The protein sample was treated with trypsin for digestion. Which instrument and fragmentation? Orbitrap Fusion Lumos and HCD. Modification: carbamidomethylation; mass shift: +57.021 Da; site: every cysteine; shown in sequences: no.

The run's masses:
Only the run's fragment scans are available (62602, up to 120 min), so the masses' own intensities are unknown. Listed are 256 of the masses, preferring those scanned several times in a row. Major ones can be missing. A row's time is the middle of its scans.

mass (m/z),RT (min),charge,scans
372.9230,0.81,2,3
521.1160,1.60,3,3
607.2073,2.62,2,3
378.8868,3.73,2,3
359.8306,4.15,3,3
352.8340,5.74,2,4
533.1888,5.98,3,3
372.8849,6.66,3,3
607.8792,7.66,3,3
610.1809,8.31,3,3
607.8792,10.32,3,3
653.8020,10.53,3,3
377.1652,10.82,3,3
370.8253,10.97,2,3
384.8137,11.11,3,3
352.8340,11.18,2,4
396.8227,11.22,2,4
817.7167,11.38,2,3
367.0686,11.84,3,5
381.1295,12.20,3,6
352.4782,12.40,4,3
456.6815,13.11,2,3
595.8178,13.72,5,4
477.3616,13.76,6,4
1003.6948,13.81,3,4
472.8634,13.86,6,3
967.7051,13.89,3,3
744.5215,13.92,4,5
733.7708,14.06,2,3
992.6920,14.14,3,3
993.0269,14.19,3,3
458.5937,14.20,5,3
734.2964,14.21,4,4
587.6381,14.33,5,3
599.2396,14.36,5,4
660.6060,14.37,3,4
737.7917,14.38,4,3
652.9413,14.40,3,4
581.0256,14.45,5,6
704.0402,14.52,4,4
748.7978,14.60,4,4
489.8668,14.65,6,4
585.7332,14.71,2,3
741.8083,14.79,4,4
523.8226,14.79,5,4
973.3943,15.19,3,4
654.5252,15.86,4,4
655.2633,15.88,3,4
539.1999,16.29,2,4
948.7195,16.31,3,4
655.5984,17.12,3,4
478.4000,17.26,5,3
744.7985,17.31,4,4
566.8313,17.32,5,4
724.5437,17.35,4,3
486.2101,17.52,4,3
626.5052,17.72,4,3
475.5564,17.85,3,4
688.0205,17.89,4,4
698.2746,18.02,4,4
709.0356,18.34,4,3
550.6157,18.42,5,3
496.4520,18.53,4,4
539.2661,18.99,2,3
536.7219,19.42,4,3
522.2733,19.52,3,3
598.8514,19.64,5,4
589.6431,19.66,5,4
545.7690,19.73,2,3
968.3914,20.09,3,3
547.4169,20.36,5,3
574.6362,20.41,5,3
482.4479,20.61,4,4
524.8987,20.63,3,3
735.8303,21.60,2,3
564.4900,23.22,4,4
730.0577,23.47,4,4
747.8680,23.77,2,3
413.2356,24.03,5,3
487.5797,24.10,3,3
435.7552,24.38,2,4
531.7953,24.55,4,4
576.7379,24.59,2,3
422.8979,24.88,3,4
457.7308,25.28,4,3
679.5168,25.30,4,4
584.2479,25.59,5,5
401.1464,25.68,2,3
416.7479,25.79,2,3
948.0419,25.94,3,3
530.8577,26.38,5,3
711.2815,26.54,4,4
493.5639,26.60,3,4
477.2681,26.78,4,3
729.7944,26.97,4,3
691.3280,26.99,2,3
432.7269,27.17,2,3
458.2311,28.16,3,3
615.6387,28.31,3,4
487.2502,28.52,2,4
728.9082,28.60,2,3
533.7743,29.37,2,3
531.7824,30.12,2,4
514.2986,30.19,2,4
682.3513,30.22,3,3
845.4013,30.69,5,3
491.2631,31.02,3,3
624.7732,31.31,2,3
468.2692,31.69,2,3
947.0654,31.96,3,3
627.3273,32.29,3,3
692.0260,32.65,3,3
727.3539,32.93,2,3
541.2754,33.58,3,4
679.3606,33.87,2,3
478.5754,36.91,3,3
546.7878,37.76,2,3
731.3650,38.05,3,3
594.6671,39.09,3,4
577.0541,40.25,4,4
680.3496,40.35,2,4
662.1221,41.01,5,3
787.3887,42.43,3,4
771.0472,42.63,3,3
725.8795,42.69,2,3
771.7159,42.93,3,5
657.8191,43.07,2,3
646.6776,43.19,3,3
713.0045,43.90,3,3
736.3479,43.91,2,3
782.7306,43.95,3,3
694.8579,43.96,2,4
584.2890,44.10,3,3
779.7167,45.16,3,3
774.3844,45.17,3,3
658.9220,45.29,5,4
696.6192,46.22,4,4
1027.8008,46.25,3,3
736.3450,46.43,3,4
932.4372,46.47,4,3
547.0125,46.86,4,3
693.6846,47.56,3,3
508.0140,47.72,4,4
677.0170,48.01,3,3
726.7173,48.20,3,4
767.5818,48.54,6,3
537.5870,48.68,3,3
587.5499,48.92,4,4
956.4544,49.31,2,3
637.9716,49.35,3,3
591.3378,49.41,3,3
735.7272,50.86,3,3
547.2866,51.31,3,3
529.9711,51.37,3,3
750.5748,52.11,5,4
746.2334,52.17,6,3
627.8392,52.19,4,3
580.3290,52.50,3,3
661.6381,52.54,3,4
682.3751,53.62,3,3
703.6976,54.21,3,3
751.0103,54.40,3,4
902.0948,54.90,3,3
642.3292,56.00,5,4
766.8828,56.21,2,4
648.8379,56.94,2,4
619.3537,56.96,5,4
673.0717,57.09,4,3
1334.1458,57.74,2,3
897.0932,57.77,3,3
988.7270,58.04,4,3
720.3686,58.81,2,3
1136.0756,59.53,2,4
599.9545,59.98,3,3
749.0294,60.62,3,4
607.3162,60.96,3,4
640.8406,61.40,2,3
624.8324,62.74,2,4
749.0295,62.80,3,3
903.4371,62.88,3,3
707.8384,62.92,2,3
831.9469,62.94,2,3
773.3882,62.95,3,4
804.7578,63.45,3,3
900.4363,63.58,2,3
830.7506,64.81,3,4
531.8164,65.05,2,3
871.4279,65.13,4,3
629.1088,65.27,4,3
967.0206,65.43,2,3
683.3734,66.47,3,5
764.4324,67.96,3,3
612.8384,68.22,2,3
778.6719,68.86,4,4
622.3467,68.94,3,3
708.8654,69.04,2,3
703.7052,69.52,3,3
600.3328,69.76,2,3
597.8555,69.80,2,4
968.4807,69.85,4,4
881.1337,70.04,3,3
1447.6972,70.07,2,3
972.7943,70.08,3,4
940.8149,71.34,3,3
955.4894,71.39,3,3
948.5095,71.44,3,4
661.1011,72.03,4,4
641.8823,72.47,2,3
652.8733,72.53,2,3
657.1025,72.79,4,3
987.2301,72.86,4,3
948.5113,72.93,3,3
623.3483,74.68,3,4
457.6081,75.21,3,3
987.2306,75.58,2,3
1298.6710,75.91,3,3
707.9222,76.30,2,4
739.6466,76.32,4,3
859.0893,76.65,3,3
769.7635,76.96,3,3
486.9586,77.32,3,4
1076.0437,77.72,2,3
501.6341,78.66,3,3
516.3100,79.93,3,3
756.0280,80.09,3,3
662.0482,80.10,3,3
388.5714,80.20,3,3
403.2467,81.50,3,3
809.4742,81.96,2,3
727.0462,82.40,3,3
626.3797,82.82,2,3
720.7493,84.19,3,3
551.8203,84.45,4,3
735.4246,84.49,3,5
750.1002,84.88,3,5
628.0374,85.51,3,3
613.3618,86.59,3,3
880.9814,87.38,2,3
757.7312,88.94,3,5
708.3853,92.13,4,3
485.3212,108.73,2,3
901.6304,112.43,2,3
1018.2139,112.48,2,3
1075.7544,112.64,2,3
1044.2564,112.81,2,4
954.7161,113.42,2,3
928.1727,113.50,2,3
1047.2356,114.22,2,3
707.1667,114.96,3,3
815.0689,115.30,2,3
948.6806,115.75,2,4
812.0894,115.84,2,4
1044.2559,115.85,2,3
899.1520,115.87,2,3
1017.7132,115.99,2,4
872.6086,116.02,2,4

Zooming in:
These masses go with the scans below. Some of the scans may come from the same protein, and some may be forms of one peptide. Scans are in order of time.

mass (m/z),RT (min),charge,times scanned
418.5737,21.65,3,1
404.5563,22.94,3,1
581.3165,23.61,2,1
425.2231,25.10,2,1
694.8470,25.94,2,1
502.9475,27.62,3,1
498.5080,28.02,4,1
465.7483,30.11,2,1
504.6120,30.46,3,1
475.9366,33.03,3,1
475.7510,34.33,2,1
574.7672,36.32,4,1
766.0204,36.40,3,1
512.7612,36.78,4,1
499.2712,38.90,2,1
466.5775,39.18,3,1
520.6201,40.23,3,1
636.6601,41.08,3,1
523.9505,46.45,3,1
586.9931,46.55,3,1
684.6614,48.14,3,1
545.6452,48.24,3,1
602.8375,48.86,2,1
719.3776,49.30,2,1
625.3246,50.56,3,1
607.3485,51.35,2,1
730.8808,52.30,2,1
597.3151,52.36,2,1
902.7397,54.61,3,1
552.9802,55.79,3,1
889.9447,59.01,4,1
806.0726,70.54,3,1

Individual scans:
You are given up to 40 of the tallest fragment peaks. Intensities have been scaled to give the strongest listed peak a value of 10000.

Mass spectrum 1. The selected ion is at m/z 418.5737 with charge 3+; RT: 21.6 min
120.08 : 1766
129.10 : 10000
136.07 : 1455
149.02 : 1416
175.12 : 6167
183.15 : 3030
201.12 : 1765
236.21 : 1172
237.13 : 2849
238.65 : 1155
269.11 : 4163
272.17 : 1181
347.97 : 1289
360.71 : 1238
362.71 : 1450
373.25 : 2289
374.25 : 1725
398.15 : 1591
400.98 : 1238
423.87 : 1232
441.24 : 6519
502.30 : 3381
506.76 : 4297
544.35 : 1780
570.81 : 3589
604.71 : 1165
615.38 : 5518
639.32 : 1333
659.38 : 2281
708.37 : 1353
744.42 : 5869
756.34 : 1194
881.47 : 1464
Assignment: LKMHELEVVR, high
Ions assigned:
- y(1)+, 175.12
- y(3)+, 373.25
- y(4)+, 502.30
- y(5)+, 615.38
- y(6)+, 744.42
- y(7)+, 881.47
- y(7)++, 441.24
- y(8)++, 506.76
- y(9)++, 570.81
- b(5)+, 639.32
- internal-MH, 269.11
- internal-MHE, 398.15

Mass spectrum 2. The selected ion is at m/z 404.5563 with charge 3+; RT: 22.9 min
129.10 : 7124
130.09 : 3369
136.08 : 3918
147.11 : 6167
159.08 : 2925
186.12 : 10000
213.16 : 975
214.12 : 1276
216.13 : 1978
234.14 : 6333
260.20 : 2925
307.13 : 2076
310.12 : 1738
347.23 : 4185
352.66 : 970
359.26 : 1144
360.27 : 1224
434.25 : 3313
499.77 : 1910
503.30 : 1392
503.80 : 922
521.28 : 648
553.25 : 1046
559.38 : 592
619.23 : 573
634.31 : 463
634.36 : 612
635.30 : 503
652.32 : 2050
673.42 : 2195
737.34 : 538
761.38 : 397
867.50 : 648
Assignment: NVMGHNLVISK, high
Ions assigned:
- y(1)+, 147.11
- y(2)+, 234.14
- y(3)+, 347.23
- y(5)+, 559.38
- y(6)+, 673.42
- y(8)+, 867.50
- y(8)++, 434.25
- y(9)++, 499.77
- b(2)+, 214.12
- y(1)-H2O+, 129.10
- y(1)-NH3+, 130.09
- y(2)-H2O+, 216.13
- a(2)+, 186.12
- internal-LV, 213.16

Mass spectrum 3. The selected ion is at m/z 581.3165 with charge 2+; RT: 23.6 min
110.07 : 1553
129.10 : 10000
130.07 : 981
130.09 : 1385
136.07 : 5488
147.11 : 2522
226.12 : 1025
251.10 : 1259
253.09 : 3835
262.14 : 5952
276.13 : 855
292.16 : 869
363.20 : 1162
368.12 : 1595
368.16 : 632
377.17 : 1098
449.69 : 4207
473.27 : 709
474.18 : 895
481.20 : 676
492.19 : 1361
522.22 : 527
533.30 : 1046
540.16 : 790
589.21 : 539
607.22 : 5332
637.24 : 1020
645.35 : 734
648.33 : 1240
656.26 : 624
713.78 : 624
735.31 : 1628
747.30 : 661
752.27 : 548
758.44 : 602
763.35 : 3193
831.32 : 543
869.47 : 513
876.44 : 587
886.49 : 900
Assignment: FQQLTAPSAAK, fairly high
Ions assigned:
- y(1)+, 147.11
- y(5)+, 473.27
- y(7)+, 645.35
- y(8)+, 758.44
- y(9)+, 886.49
- b(2)+, 276.13
- y(1)-H2O+, 129.10
- y(1)-NH3+, 130.09
- y(9)-NH3+, 869.47
Probable second peptide in the scan: ADTLDDAVTSR (2+), giving y(3)+ 363.20, y(5)+ 533.30, y(6)+ 648.33, y(7)+ 763.35, y(8)+ 876.44

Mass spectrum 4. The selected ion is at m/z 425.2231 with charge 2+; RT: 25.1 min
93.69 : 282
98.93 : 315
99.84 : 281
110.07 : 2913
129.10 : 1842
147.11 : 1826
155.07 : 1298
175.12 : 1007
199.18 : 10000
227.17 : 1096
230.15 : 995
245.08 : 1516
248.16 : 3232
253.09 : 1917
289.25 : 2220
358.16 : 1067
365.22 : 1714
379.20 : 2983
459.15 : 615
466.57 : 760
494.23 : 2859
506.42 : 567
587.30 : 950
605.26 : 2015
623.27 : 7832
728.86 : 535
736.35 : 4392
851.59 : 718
Assignment: LLEDMTK, high
Ions assigned:
- y(1)+, 147.11
- y(2)+, 248.16
- y(3)+, 379.20
- y(4)+, 494.23
- y(5)+, 623.27
- y(6)+, 736.35
- b(2)+, 227.17
- y(1)-H2O+, 129.10
- y(2)-H2O+, 230.15
- y(5)-H2O+, 605.26
- a(2)+, 199.18
- internal-ED, 245.08
- internal-LED, 358.16

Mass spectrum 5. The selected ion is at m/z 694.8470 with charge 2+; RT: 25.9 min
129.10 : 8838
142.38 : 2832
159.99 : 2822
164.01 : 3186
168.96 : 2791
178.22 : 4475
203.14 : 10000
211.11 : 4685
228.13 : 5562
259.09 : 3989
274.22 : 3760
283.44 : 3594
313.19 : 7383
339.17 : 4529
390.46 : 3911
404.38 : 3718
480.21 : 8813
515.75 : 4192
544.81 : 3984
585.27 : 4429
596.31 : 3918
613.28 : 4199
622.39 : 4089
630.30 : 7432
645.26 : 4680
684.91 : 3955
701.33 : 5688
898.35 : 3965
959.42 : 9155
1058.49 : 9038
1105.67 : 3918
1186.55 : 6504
Assignment: GQKGMQAEEVQIA, fairly high
Ions assigned:
- y(2)+, 203.14
- b(6)+, 630.30
- b(7)+, 701.33
- b(9)+, 959.42
- b(9)++, 480.21
- b(10)+, 1058.49
- b(11)+, 1186.55
- y(3)-H2O+, 313.19
- b(6)-NH3+, 613.28
- b(11)-NH3++, 585.27

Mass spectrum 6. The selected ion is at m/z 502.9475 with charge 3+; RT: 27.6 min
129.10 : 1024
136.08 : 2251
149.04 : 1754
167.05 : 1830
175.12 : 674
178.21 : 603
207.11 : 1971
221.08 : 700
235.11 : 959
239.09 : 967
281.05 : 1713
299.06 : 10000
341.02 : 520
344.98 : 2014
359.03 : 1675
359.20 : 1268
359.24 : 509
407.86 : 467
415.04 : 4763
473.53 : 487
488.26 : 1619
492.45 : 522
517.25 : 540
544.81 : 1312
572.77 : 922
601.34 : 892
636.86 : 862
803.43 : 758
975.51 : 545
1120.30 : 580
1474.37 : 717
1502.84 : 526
Assignment: AYALLATSADKGAVR, fairly high
Ions assigned:
- y(1)+, 175.12
- y(8)+, 803.43
- y(10)+, 975.51
- y(10)++, 488.26
- y(11)++, 544.81
- y(12)++, 601.34
- y(13)++, 636.86
- b(2)+, 235.11
- a(2)+, 207.11
- imm. Y, 136.08

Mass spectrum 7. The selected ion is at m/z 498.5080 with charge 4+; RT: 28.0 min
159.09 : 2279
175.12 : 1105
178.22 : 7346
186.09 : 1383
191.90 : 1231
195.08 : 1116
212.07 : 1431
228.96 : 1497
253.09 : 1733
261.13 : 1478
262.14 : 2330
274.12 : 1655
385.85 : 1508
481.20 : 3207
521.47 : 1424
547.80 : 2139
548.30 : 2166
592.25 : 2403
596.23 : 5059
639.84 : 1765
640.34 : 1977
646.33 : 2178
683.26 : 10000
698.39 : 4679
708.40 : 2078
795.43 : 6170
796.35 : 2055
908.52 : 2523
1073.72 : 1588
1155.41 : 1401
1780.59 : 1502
Assignment: ANNNGKNPSWLSYEKLR, fairly high
Ions assigned:
- y(1)+, 175.12
- y(5)+, 708.40
- y(6)+, 795.43
- y(7)+, 908.52
- y(8)++, 547.80
- y(10)++, 639.84
- b(2)+, 186.09
- imm. W, 159.09
- y(8)++ iso1, 548.30
- y(10)++ iso1, 640.34

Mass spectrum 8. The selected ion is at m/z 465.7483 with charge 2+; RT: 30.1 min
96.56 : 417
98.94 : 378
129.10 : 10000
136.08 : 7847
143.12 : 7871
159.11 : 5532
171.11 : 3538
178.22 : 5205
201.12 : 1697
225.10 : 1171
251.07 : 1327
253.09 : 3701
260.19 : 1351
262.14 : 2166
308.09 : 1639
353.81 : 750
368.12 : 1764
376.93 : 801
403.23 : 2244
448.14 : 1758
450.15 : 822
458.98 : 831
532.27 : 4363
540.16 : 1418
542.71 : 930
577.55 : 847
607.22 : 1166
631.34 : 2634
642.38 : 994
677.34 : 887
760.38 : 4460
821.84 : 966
Assignment: GLEVEIDR, high
Ions assigned:
- y(3)+, 403.23
- y(4)+, 532.27
- y(5)+, 631.34
- y(6)+, 760.38
- b(2)+, 171.11
- a(2)+, 143.12

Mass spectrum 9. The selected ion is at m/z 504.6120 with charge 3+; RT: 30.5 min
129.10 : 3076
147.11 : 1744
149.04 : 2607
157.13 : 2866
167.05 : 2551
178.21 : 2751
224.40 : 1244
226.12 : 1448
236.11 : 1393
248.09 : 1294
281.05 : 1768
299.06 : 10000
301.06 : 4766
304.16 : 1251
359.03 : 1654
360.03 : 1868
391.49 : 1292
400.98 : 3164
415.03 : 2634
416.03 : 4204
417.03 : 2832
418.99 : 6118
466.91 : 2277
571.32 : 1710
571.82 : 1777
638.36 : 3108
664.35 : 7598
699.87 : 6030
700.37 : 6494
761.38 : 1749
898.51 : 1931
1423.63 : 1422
Assignment: LAGEDKFISKFTR, high
Ions assigned:
- y(5)+, 638.36
- y(7)+, 898.51
- y(9)++, 571.32
- y(11)++, 664.35
- y(12)++, 699.87
- y(12)+++, 466.91
- b(7)+, 761.38
- a(2)+, 157.13
- y(9)++ iso1, 571.82
- y(12)++ iso1, 700.37

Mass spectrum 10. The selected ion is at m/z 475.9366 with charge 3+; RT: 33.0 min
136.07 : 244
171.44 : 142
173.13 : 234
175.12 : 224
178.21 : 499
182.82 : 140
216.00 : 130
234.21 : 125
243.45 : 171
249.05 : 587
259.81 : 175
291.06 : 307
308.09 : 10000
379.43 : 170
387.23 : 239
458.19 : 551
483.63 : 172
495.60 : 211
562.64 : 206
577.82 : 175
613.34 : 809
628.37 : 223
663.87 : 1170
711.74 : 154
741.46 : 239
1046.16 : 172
Assignment: VTALRLPGGASMPR, low
Ions assigned:
- y(1)+, 175.12
- y(12)++, 613.34
- y(13)++, 663.87
- b(12)++, 577.82
- a(2)+, 173.13

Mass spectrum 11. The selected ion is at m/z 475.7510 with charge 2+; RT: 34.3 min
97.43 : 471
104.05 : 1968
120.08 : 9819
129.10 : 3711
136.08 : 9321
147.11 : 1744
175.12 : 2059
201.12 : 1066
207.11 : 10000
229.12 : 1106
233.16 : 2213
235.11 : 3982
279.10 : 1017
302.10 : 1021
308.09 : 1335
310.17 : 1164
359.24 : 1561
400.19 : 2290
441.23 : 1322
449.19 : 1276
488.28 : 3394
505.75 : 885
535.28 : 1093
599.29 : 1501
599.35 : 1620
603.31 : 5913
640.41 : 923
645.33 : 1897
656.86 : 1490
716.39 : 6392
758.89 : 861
Assignment: AYLDELAR, fairly high
Ions assigned:
- y(1)+, 175.12
- y(3)+, 359.24
- y(4)+, 488.28
- y(5)+, 603.31
- y(6)+, 716.39
- b(2)+, 235.11
- a(2)+, 207.11
- internal-LD-CO, 201.12
- internal-LD, 229.12
- imm. Y, 136.08

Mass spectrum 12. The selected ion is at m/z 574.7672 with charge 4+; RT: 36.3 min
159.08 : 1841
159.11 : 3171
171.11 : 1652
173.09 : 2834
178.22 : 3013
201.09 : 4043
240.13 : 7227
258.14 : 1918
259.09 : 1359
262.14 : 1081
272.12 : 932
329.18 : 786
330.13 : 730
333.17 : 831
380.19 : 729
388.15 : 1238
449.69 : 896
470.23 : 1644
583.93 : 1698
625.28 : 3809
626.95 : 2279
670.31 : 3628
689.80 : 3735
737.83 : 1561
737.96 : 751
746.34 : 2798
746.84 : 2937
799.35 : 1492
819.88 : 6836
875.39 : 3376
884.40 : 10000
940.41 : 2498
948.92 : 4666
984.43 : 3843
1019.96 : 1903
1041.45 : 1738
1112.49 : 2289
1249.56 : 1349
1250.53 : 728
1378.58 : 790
Assignment: ASVAAEEFLEHANQEAEHADK, high
Ions assigned:
- y(2)+, 262.14
- y(3)+, 333.17
- y(4)+, 470.23
- y(6)+, 670.31
- y(7)+, 799.35
- y(9)+, 1041.45
- y(10)+, 1112.49
- y(11)+, 1249.56
- y(11)++, 625.28
- y(12)+, 1378.58
- y(12)++, 689.80
- y(13)++, 746.34
- y(14)++, 819.88
- y(15)++, 884.40
- y(16)++, 948.92
- y(17)++, 984.43
- y(18)++, 1019.96
- b(2)+, 159.08
- b(3)+, 258.14
- b(4)+, 329.18
- y(13)-NH3++, 737.83
- y(15)-H2O++, 875.39
- b(3)-H2O+, 240.13
- internal-VA, 171.11
- internal-AE-CO, 173.09
- internal-AE, 201.09
- internal-EE, 259.09
- internal-AAE, 272.12
- internal-AEE, 330.13
- internal-LEH, 380.19
- y(13)++ iso1, 746.84

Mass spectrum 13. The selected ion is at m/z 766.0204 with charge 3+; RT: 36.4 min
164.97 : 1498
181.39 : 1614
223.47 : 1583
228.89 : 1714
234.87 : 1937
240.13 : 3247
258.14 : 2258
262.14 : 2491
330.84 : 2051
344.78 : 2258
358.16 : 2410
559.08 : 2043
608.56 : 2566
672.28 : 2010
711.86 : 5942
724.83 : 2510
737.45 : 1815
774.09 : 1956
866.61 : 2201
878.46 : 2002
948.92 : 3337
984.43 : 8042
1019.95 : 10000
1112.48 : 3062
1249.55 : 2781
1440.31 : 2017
The same neutral mass as scan 12, at another charge and at about the same time. The peaks in common include scan 12's b(3)+, y(2)+, y(10)+, y(11)+, y(16)++, y(17)++ and y(18)++.
Assignment: ASVAAEEFLEHANQEAEHADK, fairly high
Ions assigned:
- y(2)+, 262.14
- y(10)+, 1112.48
- y(11)+, 1249.55
- y(16)++, 948.92
- y(17)++, 984.43
- y(18)++, 1019.95
- b(3)+, 258.14
- b(3)-H2O+, 240.13

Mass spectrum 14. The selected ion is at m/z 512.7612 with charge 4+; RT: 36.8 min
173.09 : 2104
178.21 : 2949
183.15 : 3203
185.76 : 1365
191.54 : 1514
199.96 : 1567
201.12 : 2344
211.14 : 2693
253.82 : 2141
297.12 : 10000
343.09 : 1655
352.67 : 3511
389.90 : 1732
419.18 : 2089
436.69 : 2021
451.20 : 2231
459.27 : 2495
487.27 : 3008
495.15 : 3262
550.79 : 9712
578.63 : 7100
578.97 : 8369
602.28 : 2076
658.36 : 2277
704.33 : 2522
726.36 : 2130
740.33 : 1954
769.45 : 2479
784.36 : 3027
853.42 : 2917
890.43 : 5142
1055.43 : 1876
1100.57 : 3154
Assignment: QADPGKGFFPLSVHYQEK, fairly high
Ions assigned:
- y(5)+, 704.33
- y(5)++, 352.67
- y(7)+, 890.43
- y(9)+, 1100.57
- y(9)++, 550.79
- y(12)++, 726.36
- y(15)+++, 578.63
- b(3)-H2O+, 297.12
- b(5)-H2O+, 451.20
- b(8)-NH3+, 784.36
- internal-PL-CO, 183.15
- internal-LS, 201.12
- internal-PL, 211.14
- internal-PGKGF, 487.27
- y(15)+++ iso1, 578.97

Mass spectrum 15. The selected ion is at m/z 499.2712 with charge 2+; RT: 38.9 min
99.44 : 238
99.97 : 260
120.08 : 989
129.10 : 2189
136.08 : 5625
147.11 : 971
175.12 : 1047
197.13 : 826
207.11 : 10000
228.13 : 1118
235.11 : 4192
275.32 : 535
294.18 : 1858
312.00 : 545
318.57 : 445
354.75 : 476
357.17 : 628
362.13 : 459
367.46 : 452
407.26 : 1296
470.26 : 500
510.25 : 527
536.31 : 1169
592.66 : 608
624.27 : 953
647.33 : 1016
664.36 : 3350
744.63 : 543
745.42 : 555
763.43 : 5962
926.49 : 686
Assignment: AYVQELFK, high
Ions assigned:
- y(1)+, 147.11
- y(2)+, 294.18
- y(3)+, 407.26
- y(4)+, 536.31
- y(5)+, 664.36
- y(6)+, 763.43
- y(7)+, 926.49
- b(2)+, 235.11
- y(1)-H2O+, 129.10
- y(5)-NH3+, 647.33
- y(6)-H2O+, 745.42
- a(2)+, 207.11
- internal-VQ, 228.13
- internal-VQE, 357.17
- internal-VQEL, 470.26
- imm. F, 120.08
- imm. Y, 136.08

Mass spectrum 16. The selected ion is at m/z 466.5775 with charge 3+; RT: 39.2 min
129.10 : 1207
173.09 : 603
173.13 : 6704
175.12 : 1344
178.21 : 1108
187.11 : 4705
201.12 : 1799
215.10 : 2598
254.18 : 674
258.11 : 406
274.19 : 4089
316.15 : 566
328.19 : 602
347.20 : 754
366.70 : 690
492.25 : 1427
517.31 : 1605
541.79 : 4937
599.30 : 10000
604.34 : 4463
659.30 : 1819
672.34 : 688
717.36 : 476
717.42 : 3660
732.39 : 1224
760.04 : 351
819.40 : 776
Assignment: SLDVFFGRETAR, fairly high
Ions assigned:
- y(1)+, 175.12
- y(3)+, 347.20
- y(8)++, 492.25
- y(9)++, 541.79
- y(10)++, 599.30
- b(2)+, 201.12
- b(3)+, 316.15
- y(6)-NH3+, 672.34
- y(7)-NH3+, 819.40
- a(2)+, 173.13
- internal-TA, 173.09
- internal-DV-CO, 187.11
- internal-DV, 215.10
- internal-LDV, 328.19

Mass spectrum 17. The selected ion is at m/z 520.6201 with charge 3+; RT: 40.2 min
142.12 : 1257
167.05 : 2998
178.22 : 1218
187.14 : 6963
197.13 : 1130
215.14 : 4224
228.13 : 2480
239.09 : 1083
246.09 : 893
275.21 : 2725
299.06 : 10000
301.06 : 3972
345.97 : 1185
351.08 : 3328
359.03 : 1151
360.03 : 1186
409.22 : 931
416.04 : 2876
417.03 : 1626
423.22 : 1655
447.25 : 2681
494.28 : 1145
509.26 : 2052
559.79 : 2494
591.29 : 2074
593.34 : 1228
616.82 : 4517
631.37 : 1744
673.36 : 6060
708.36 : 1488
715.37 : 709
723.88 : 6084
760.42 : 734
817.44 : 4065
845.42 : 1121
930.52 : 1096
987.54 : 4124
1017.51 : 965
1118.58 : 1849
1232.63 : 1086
Assignment: ITLNMGLGEAIGDKK, high
Ions assigned:
- y(2)+, 275.21
- y(4)+, 447.25
- y(6)+, 631.37
- y(7)+, 760.42
- y(8)+, 817.44
- y(8)++, 409.22
- y(9)+, 930.52
- y(10)+, 987.54
- y(10)++, 494.28
- y(11)+, 1118.58
- y(11)++, 559.79
- y(12)+, 1232.63
- y(12)++, 616.82
- y(13)++, 673.36
- y(14)++, 723.88
- b(2)+, 215.14
- y(14)-NH3++, 715.37
- b(2)-H2O+, 197.13
- a(2)+, 187.14
- internal-LN, 228.13
- internal-NM, 246.09

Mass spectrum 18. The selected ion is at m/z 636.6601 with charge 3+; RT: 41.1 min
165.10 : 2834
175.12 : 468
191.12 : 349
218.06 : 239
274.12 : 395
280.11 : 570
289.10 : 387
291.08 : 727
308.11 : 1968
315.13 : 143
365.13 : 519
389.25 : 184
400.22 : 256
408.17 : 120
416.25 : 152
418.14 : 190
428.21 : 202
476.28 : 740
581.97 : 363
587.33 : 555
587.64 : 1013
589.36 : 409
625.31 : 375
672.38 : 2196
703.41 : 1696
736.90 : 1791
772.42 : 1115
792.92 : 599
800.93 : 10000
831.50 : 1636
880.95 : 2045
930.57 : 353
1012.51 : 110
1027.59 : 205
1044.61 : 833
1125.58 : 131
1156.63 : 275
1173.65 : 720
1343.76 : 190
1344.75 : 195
Assignment: not identified

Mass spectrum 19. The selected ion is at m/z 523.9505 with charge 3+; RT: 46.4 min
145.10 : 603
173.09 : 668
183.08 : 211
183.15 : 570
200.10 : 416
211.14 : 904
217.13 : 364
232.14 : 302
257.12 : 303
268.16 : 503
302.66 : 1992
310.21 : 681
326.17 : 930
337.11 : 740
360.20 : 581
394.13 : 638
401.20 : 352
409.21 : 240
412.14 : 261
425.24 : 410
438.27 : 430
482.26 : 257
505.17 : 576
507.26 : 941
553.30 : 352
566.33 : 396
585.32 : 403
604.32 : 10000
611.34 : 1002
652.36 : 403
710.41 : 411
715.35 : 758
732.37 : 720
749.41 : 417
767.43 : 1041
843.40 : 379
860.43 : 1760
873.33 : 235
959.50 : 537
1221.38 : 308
Assignment: ATIDPLVGAQPFQGR, high
Ions assigned:
- y(2)+, 232.14
- y(3)+, 360.20
- y(4)+, 507.26
- y(5)+, 604.32
- y(5)++, 302.66
- y(6)+, 732.37
- y(8)+, 860.43
- y(9)+, 959.50
- y(11)++, 585.32
- b(2)+, 173.09
- b(4)+, 401.20
- b(6)+, 611.34
- b(7)+, 710.41
- b(8)+, 767.43
- y(6)-NH3+, 715.35
- y(8)-NH3+, 843.40
- b(3)-H2O+, 268.16
- b(8)-H2O+, 749.41
- a(2)+, 145.10
- internal-PL-CO, 183.15
- internal-AQ, 200.10
- internal-PL, 211.14
- internal-GAQ, 257.12
- internal-PLV, 310.21
- internal-IDP, 326.17
- internal-DPLV, 425.24
- internal-PLVGA, 438.27
- internal-PLVGAQ, 566.33

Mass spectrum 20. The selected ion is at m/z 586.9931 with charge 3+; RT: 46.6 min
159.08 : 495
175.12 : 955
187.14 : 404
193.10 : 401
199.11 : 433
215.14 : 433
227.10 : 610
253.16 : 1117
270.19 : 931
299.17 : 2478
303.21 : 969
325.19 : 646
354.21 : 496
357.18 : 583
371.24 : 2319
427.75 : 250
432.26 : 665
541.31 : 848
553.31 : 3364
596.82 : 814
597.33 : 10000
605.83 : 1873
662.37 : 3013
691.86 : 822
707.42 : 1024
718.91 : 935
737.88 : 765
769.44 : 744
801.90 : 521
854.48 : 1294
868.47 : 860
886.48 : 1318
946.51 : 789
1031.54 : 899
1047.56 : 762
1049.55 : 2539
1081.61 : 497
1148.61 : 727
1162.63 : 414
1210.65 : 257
Assignment: KLVETLDSYIPEPVR, fairly high
Ions assigned:
- y(1)+, 175.12
- y(3)+, 371.24
- y(5)+, 597.33
- y(5)++, 299.17
- b(8)+, 886.48
- b(9)+, 1049.55
- b(10)+, 1162.63
- y(3)-NH3+, 354.21
- b(8)-H2O+, 868.47
- b(9)-H2O+, 1031.54
- internal-TL-CO, 187.14
- internal-PE-CO, 199.11
- internal-TL, 215.14
- internal-PE, 227.10

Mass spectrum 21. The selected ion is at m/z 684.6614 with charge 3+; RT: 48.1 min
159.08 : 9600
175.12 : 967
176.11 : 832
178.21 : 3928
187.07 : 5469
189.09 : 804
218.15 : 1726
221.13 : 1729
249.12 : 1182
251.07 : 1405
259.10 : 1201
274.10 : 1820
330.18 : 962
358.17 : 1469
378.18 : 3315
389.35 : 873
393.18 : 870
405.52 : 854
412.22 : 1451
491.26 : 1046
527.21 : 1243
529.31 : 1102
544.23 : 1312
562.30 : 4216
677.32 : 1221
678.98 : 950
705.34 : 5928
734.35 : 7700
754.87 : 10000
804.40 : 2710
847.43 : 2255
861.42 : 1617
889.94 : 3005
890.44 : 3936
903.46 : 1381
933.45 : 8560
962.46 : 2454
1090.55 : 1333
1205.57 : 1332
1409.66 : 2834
Assignment: DASGNVVGFDKDIGDALCAK, high
Ions assigned:
- y(2)+, 218.15
- y(3)+, 378.18
- y(4)+, 491.26
- y(5)+, 562.30
- y(6)+, 677.32
- y(7)+, 734.35
- y(8)+, 847.43
- y(9)+, 962.46
- y(10)+, 1090.55
- y(11)+, 1205.57
- y(13)+, 1409.66
- y(13)++, 705.34
- y(14)++, 754.87
- y(15)++, 804.40
- y(16)++, 861.42
- y(17)++, 889.94
- y(18)++, 933.45
- b(2)+, 187.07
- b(3)+, 274.10
- b(6)+, 544.23
- b(6)-NH3+, 527.21
- a(2)+, 159.08
- parent-NH3+++, 678.98
- internal-SGN, 259.10
- internal-SGNV, 358.17
- y(17)++ iso1, 890.44

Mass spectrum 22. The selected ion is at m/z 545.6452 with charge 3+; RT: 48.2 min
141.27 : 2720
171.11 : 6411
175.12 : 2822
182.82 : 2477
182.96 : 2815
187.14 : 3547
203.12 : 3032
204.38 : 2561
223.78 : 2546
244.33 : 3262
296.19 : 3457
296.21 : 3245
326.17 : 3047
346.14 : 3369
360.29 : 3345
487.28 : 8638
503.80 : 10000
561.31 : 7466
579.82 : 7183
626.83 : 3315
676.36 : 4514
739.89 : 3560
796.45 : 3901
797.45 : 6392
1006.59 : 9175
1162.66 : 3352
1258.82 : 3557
Assignment: LGIVMDPIASISYKK, fairly high
Ions assigned:
- y(7)+, 796.45
- y(9)+, 1006.59
- y(9)++, 503.80
- y(10)++, 561.31
- y(11)++, 626.83
- y(12)++, 676.36
- b(2)+, 171.11
- internal-DPI, 326.17
- internal-VMD, 346.14

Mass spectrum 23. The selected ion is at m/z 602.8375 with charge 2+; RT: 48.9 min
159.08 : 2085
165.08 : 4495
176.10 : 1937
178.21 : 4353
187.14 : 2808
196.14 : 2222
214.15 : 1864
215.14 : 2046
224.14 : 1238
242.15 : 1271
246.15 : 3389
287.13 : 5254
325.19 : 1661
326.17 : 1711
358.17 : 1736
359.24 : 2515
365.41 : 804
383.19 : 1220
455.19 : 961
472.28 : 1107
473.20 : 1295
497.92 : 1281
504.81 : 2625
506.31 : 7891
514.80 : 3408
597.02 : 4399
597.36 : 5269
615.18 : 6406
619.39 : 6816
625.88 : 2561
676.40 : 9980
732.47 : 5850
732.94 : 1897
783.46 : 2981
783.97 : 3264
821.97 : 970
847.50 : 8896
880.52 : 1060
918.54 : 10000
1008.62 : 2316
Assignment: TGQADIIFLAR, high
Ions assigned:
- y(2)+, 246.15
- y(3)+, 359.24
- y(4)+, 506.31
- y(5)+, 619.39
- y(6)+, 732.47
- y(7)+, 847.50
- y(8)+, 918.54
- b(2)+, 159.08
- b(3)+, 287.13
- b(4)+, 358.17
- b(5)+, 473.20
- y(9)-H2O++, 514.80
- b(5)-H2O+, 455.19

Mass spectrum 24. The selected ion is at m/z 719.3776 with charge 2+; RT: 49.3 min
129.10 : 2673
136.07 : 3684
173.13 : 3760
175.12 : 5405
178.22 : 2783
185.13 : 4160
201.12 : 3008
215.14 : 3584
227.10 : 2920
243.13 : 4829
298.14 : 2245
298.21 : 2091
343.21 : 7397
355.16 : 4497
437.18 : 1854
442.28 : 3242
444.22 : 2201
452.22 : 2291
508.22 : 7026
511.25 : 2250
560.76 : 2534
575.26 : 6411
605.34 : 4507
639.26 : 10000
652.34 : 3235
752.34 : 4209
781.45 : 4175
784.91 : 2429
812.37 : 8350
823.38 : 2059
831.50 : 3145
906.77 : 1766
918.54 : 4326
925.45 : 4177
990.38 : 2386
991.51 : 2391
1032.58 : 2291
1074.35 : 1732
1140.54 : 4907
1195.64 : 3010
Assignment: ALISQICSLYGGR, high
Ions assigned:
- y(1)+, 175.12
- y(4)+, 452.22
- y(6)+, 652.34
- y(7)+, 812.37
- y(8)+, 925.45
- y(10)+, 1140.54
- b(2)+, 185.13
- b(3)+, 298.21
- imm. Y, 136.07
Probable second peptide in the scan: LEYNSLLYVPAR (2+), giving b(2)+ 243.13, y(3)+ 343.21, y(4)+ 442.28, y(5)+ 605.34, y(7)+ 831.50, y(8)+ 918.54, y(9)+ 1032.58, y(10)+ 1195.64

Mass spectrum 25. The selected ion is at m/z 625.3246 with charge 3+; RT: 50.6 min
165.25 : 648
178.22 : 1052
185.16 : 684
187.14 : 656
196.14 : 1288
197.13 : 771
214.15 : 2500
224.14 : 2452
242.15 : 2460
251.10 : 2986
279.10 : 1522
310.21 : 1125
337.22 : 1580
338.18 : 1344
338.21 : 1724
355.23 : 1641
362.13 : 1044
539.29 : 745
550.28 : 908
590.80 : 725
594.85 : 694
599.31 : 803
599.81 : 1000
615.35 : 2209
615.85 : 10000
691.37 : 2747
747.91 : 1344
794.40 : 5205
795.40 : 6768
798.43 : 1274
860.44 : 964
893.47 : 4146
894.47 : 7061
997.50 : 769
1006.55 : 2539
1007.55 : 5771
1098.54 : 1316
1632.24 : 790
Assignment: DYTIALVTHNMQQAIR, high
Ions assigned:
- y(7)+, 860.44
- y(8)+, 997.50
- y(9)+, 1098.54
- y(10)++, 599.31
- y(12)++, 691.37
- y(13)++, 747.91
- y(14)++, 798.43
- b(2)+, 279.10
- y(10)-NH3++, 590.80
- b(3)-H2O+, 362.13
- a(2)+, 251.10
- y(10)++ iso1, 599.81
Probable second peptide in the scan: QLIVDEVLYR (2+), giving b(2)+ 242.15, y(2)+ 338.18, b(3)+ 355.23, y(6)+ 794.40, y(7)+ 893.47, y(8)+ 1006.55

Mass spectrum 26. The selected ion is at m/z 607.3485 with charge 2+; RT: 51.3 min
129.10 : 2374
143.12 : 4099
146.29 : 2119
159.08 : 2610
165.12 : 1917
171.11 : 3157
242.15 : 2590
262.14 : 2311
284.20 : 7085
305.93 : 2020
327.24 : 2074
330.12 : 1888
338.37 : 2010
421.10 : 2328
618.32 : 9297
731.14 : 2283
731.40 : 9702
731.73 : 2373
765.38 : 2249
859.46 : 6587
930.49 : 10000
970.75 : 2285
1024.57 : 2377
Assignment: GLIAQLSDIAGR, fairly high
Ions assigned:
- y(6)+, 618.32
- y(7)+, 731.40
- y(8)+, 859.46
- y(9)+, 930.49
- b(2)+, 171.11
- b(3)+, 284.20
- a(2)+, 143.12
- internal-QL, 242.15

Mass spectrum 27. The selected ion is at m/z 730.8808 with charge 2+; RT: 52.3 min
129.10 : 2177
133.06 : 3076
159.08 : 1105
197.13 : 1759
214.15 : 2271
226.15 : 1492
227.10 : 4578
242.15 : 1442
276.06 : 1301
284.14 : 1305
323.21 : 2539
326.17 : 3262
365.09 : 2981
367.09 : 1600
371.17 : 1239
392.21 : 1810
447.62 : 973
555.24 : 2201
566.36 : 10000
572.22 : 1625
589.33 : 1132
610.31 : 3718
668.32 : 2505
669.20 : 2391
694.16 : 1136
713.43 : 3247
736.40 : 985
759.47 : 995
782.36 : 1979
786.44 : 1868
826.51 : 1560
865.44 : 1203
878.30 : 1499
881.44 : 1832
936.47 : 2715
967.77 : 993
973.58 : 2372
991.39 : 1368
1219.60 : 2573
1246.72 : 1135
Assignment: QLPWAEFTGGQVK, fairly high
Ions assigned:
- y(6)+, 589.33
- y(7)+, 736.40
- y(8)+, 865.44
- y(9)+, 936.47
- y(11)+, 1219.60
- y(11)++, 610.31
- b(2)+, 242.15
- y(1)-H2O+, 129.10
- a(2)+, 214.15
Probable second peptide in the scan: DCGCKPCICTVPEVSSVFIFPPKPK (4+), giving b(2)+ 276.06, y(5)+ 566.36, y(6)+ 713.43, y(7)+ 826.51, b(7)+ 878.30, y(8)+ 973.58, y(11)+ 1246.72

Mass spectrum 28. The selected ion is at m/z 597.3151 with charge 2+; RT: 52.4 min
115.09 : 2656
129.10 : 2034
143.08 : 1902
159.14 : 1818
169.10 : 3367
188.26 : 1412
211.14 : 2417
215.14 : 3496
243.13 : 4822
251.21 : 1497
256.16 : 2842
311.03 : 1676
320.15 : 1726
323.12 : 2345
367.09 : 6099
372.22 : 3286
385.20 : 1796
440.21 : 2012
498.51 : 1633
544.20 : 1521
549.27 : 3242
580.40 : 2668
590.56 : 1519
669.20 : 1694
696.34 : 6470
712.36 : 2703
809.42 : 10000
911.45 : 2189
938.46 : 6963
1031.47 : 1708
Assignment: AALELFCLEK, high
Ions assigned:
- y(4)+, 549.27
- y(5)+, 696.34
- y(6)+, 809.42
- y(7)+, 938.46
- b(2)+, 143.08
- b(3)+, 256.16
- b(4)+, 385.20
- y(1)-H2O+, 129.10
- a(2)+, 115.09
- internal-LE-CO, 215.14
- internal-LE, 243.13

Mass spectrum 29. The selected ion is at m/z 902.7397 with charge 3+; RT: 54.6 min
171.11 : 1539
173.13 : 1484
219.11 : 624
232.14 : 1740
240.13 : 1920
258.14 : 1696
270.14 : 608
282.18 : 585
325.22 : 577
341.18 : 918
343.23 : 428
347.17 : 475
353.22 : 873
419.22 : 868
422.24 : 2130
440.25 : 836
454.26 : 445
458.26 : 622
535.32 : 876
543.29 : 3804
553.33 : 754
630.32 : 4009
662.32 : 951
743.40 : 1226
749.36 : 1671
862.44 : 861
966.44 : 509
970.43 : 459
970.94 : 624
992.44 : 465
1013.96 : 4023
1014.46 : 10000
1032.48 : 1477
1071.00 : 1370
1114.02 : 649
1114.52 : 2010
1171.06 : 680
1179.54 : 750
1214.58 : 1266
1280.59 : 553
Assignment: AFINGEYTDAASGETFECLSPVDGR, fairly high
Ions assigned:
- y(2)+, 232.14
- y(3)+, 347.17
- y(5)+, 543.29
- y(6)+, 630.32
- y(7)+, 743.40
- y(9)+, 1032.48
- y(10)+, 1179.54
- y(11)+, 1280.59
- b(2)+, 219.11
- y(9)-H2O+, 1014.46

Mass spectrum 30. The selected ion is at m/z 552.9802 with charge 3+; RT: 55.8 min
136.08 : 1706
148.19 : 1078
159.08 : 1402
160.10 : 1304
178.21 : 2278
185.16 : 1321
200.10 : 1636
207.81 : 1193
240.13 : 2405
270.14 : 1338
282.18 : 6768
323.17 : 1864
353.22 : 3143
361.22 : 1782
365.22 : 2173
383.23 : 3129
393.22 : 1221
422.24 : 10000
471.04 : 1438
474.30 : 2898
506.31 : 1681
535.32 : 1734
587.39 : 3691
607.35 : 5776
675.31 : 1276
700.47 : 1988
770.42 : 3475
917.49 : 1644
Assignment: AQVSDASAQVLLLVSR, fairly high
Ions assigned:
- y(3)+, 361.22
- y(4)+, 474.30
- y(5)+, 587.39
- y(6)+, 700.47
- b(2)+, 200.10
Probable second peptide in the scan: ADFYTLFAR (2+), giving y(3)+ 393.22, y(4)+ 506.31, y(5)+ 607.35, y(6)+ 770.42, y(7)+ 917.49

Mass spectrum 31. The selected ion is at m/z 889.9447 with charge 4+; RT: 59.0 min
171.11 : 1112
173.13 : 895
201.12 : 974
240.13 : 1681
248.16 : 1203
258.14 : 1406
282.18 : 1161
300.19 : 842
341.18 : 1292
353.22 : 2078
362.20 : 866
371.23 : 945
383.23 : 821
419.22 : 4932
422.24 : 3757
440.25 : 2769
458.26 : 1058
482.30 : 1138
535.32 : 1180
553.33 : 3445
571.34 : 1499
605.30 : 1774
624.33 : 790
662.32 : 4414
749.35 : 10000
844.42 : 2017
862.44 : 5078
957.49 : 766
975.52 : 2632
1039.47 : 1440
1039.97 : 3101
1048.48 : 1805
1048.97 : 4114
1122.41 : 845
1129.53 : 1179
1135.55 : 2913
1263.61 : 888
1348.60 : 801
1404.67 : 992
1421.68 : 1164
Assignment: GDFKPNVNEQPGSASVVQSISSSLNGIGYSGIGYK, low
Ions assigned:
- y(6)+, 624.33
- y(8)+, 844.42
- y(9)+, 957.49
- b(10)+, 1129.53
- b(25)-NH3++, 1263.61
Probable second peptide in the scan: VASISLPTSCASAGTQCLISGWGNTK (3+), giving b(2)+ 171.11, y(2)+ 248.16, b(3)+ 258.14, b(4)+ 371.23, y(4)+ 419.22, b(5)+ 458.26, b(6)+ 571.34, y(5)+ 605.30, y(6)+ 662.32, y(7)+ 749.35, y(8)+ 862.44, y(9)+ 975.52, y(10)+ 1135.55, y(13)+ 1421.68

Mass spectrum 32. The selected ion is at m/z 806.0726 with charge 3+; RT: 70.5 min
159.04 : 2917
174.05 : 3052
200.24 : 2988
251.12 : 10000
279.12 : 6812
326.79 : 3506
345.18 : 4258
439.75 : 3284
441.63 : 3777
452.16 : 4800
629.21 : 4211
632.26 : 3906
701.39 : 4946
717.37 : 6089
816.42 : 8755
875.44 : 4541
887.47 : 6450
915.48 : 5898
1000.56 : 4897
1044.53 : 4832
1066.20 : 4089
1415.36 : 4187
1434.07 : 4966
Assignment: LNTIISEACEGLAEVDGDLIQR, low
Ions assigned:
- y(6)+, 701.39
- y(7)+, 816.42
- y(8)+, 915.48
- y(9)+, 1044.53

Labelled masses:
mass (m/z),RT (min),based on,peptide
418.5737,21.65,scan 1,LKMHELEVVR
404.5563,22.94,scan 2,NVMGHNLVISK
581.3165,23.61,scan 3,FQQLTAPSAAK
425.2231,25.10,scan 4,LLEDMTK
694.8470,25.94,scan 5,GQKGMQAEEVQIA
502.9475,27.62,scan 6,AYALLATSADKGAVR
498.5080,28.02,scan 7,ANNNGKNPSWLSYEKLR
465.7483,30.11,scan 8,GLEVEIDR
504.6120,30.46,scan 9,LAGEDKFISKFTR
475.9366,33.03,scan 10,VTALRLPGGASMPR (uncertain)
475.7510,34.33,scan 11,AYLDELAR
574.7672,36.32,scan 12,ASVAAEEFLEHANQEAEHADK
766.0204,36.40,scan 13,ASVAAEEFLEHANQEAEHADK
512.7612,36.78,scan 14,QADPGKGFFPLSVHYQEK
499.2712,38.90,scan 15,AYVQELFK
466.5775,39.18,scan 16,SLDVFFGRETAR
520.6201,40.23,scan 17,ITLNMGLGEAIGDKK
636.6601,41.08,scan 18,unknown
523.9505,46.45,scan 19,ATIDPLVGAQPFQGR
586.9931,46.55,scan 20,KLVETLDSYIPEPVR
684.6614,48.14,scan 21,DASGNVVGFDKDIGDALCAK
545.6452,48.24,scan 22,LGIVMDPIASISYKK
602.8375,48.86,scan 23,TGQADIIFLAR
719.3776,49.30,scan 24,ALISQICSLYGGR
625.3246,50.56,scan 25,DYTIALVTHNMQQAIR
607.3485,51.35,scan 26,GLIAQLSDIAGR
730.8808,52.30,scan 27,QLPWAEFTGGQVK
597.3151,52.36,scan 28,AALELFCLEK
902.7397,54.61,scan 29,AFINGEYTDAASGETFECLSPVDGR
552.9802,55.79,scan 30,AQVSDASAQVLLLVSR
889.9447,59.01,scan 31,GDFKPNVNEQPGSASVVQSISSSLNGIGYSGIGYK (uncertain)
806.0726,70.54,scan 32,LNTIISEACEGLAEVDGDLIQR (uncertain)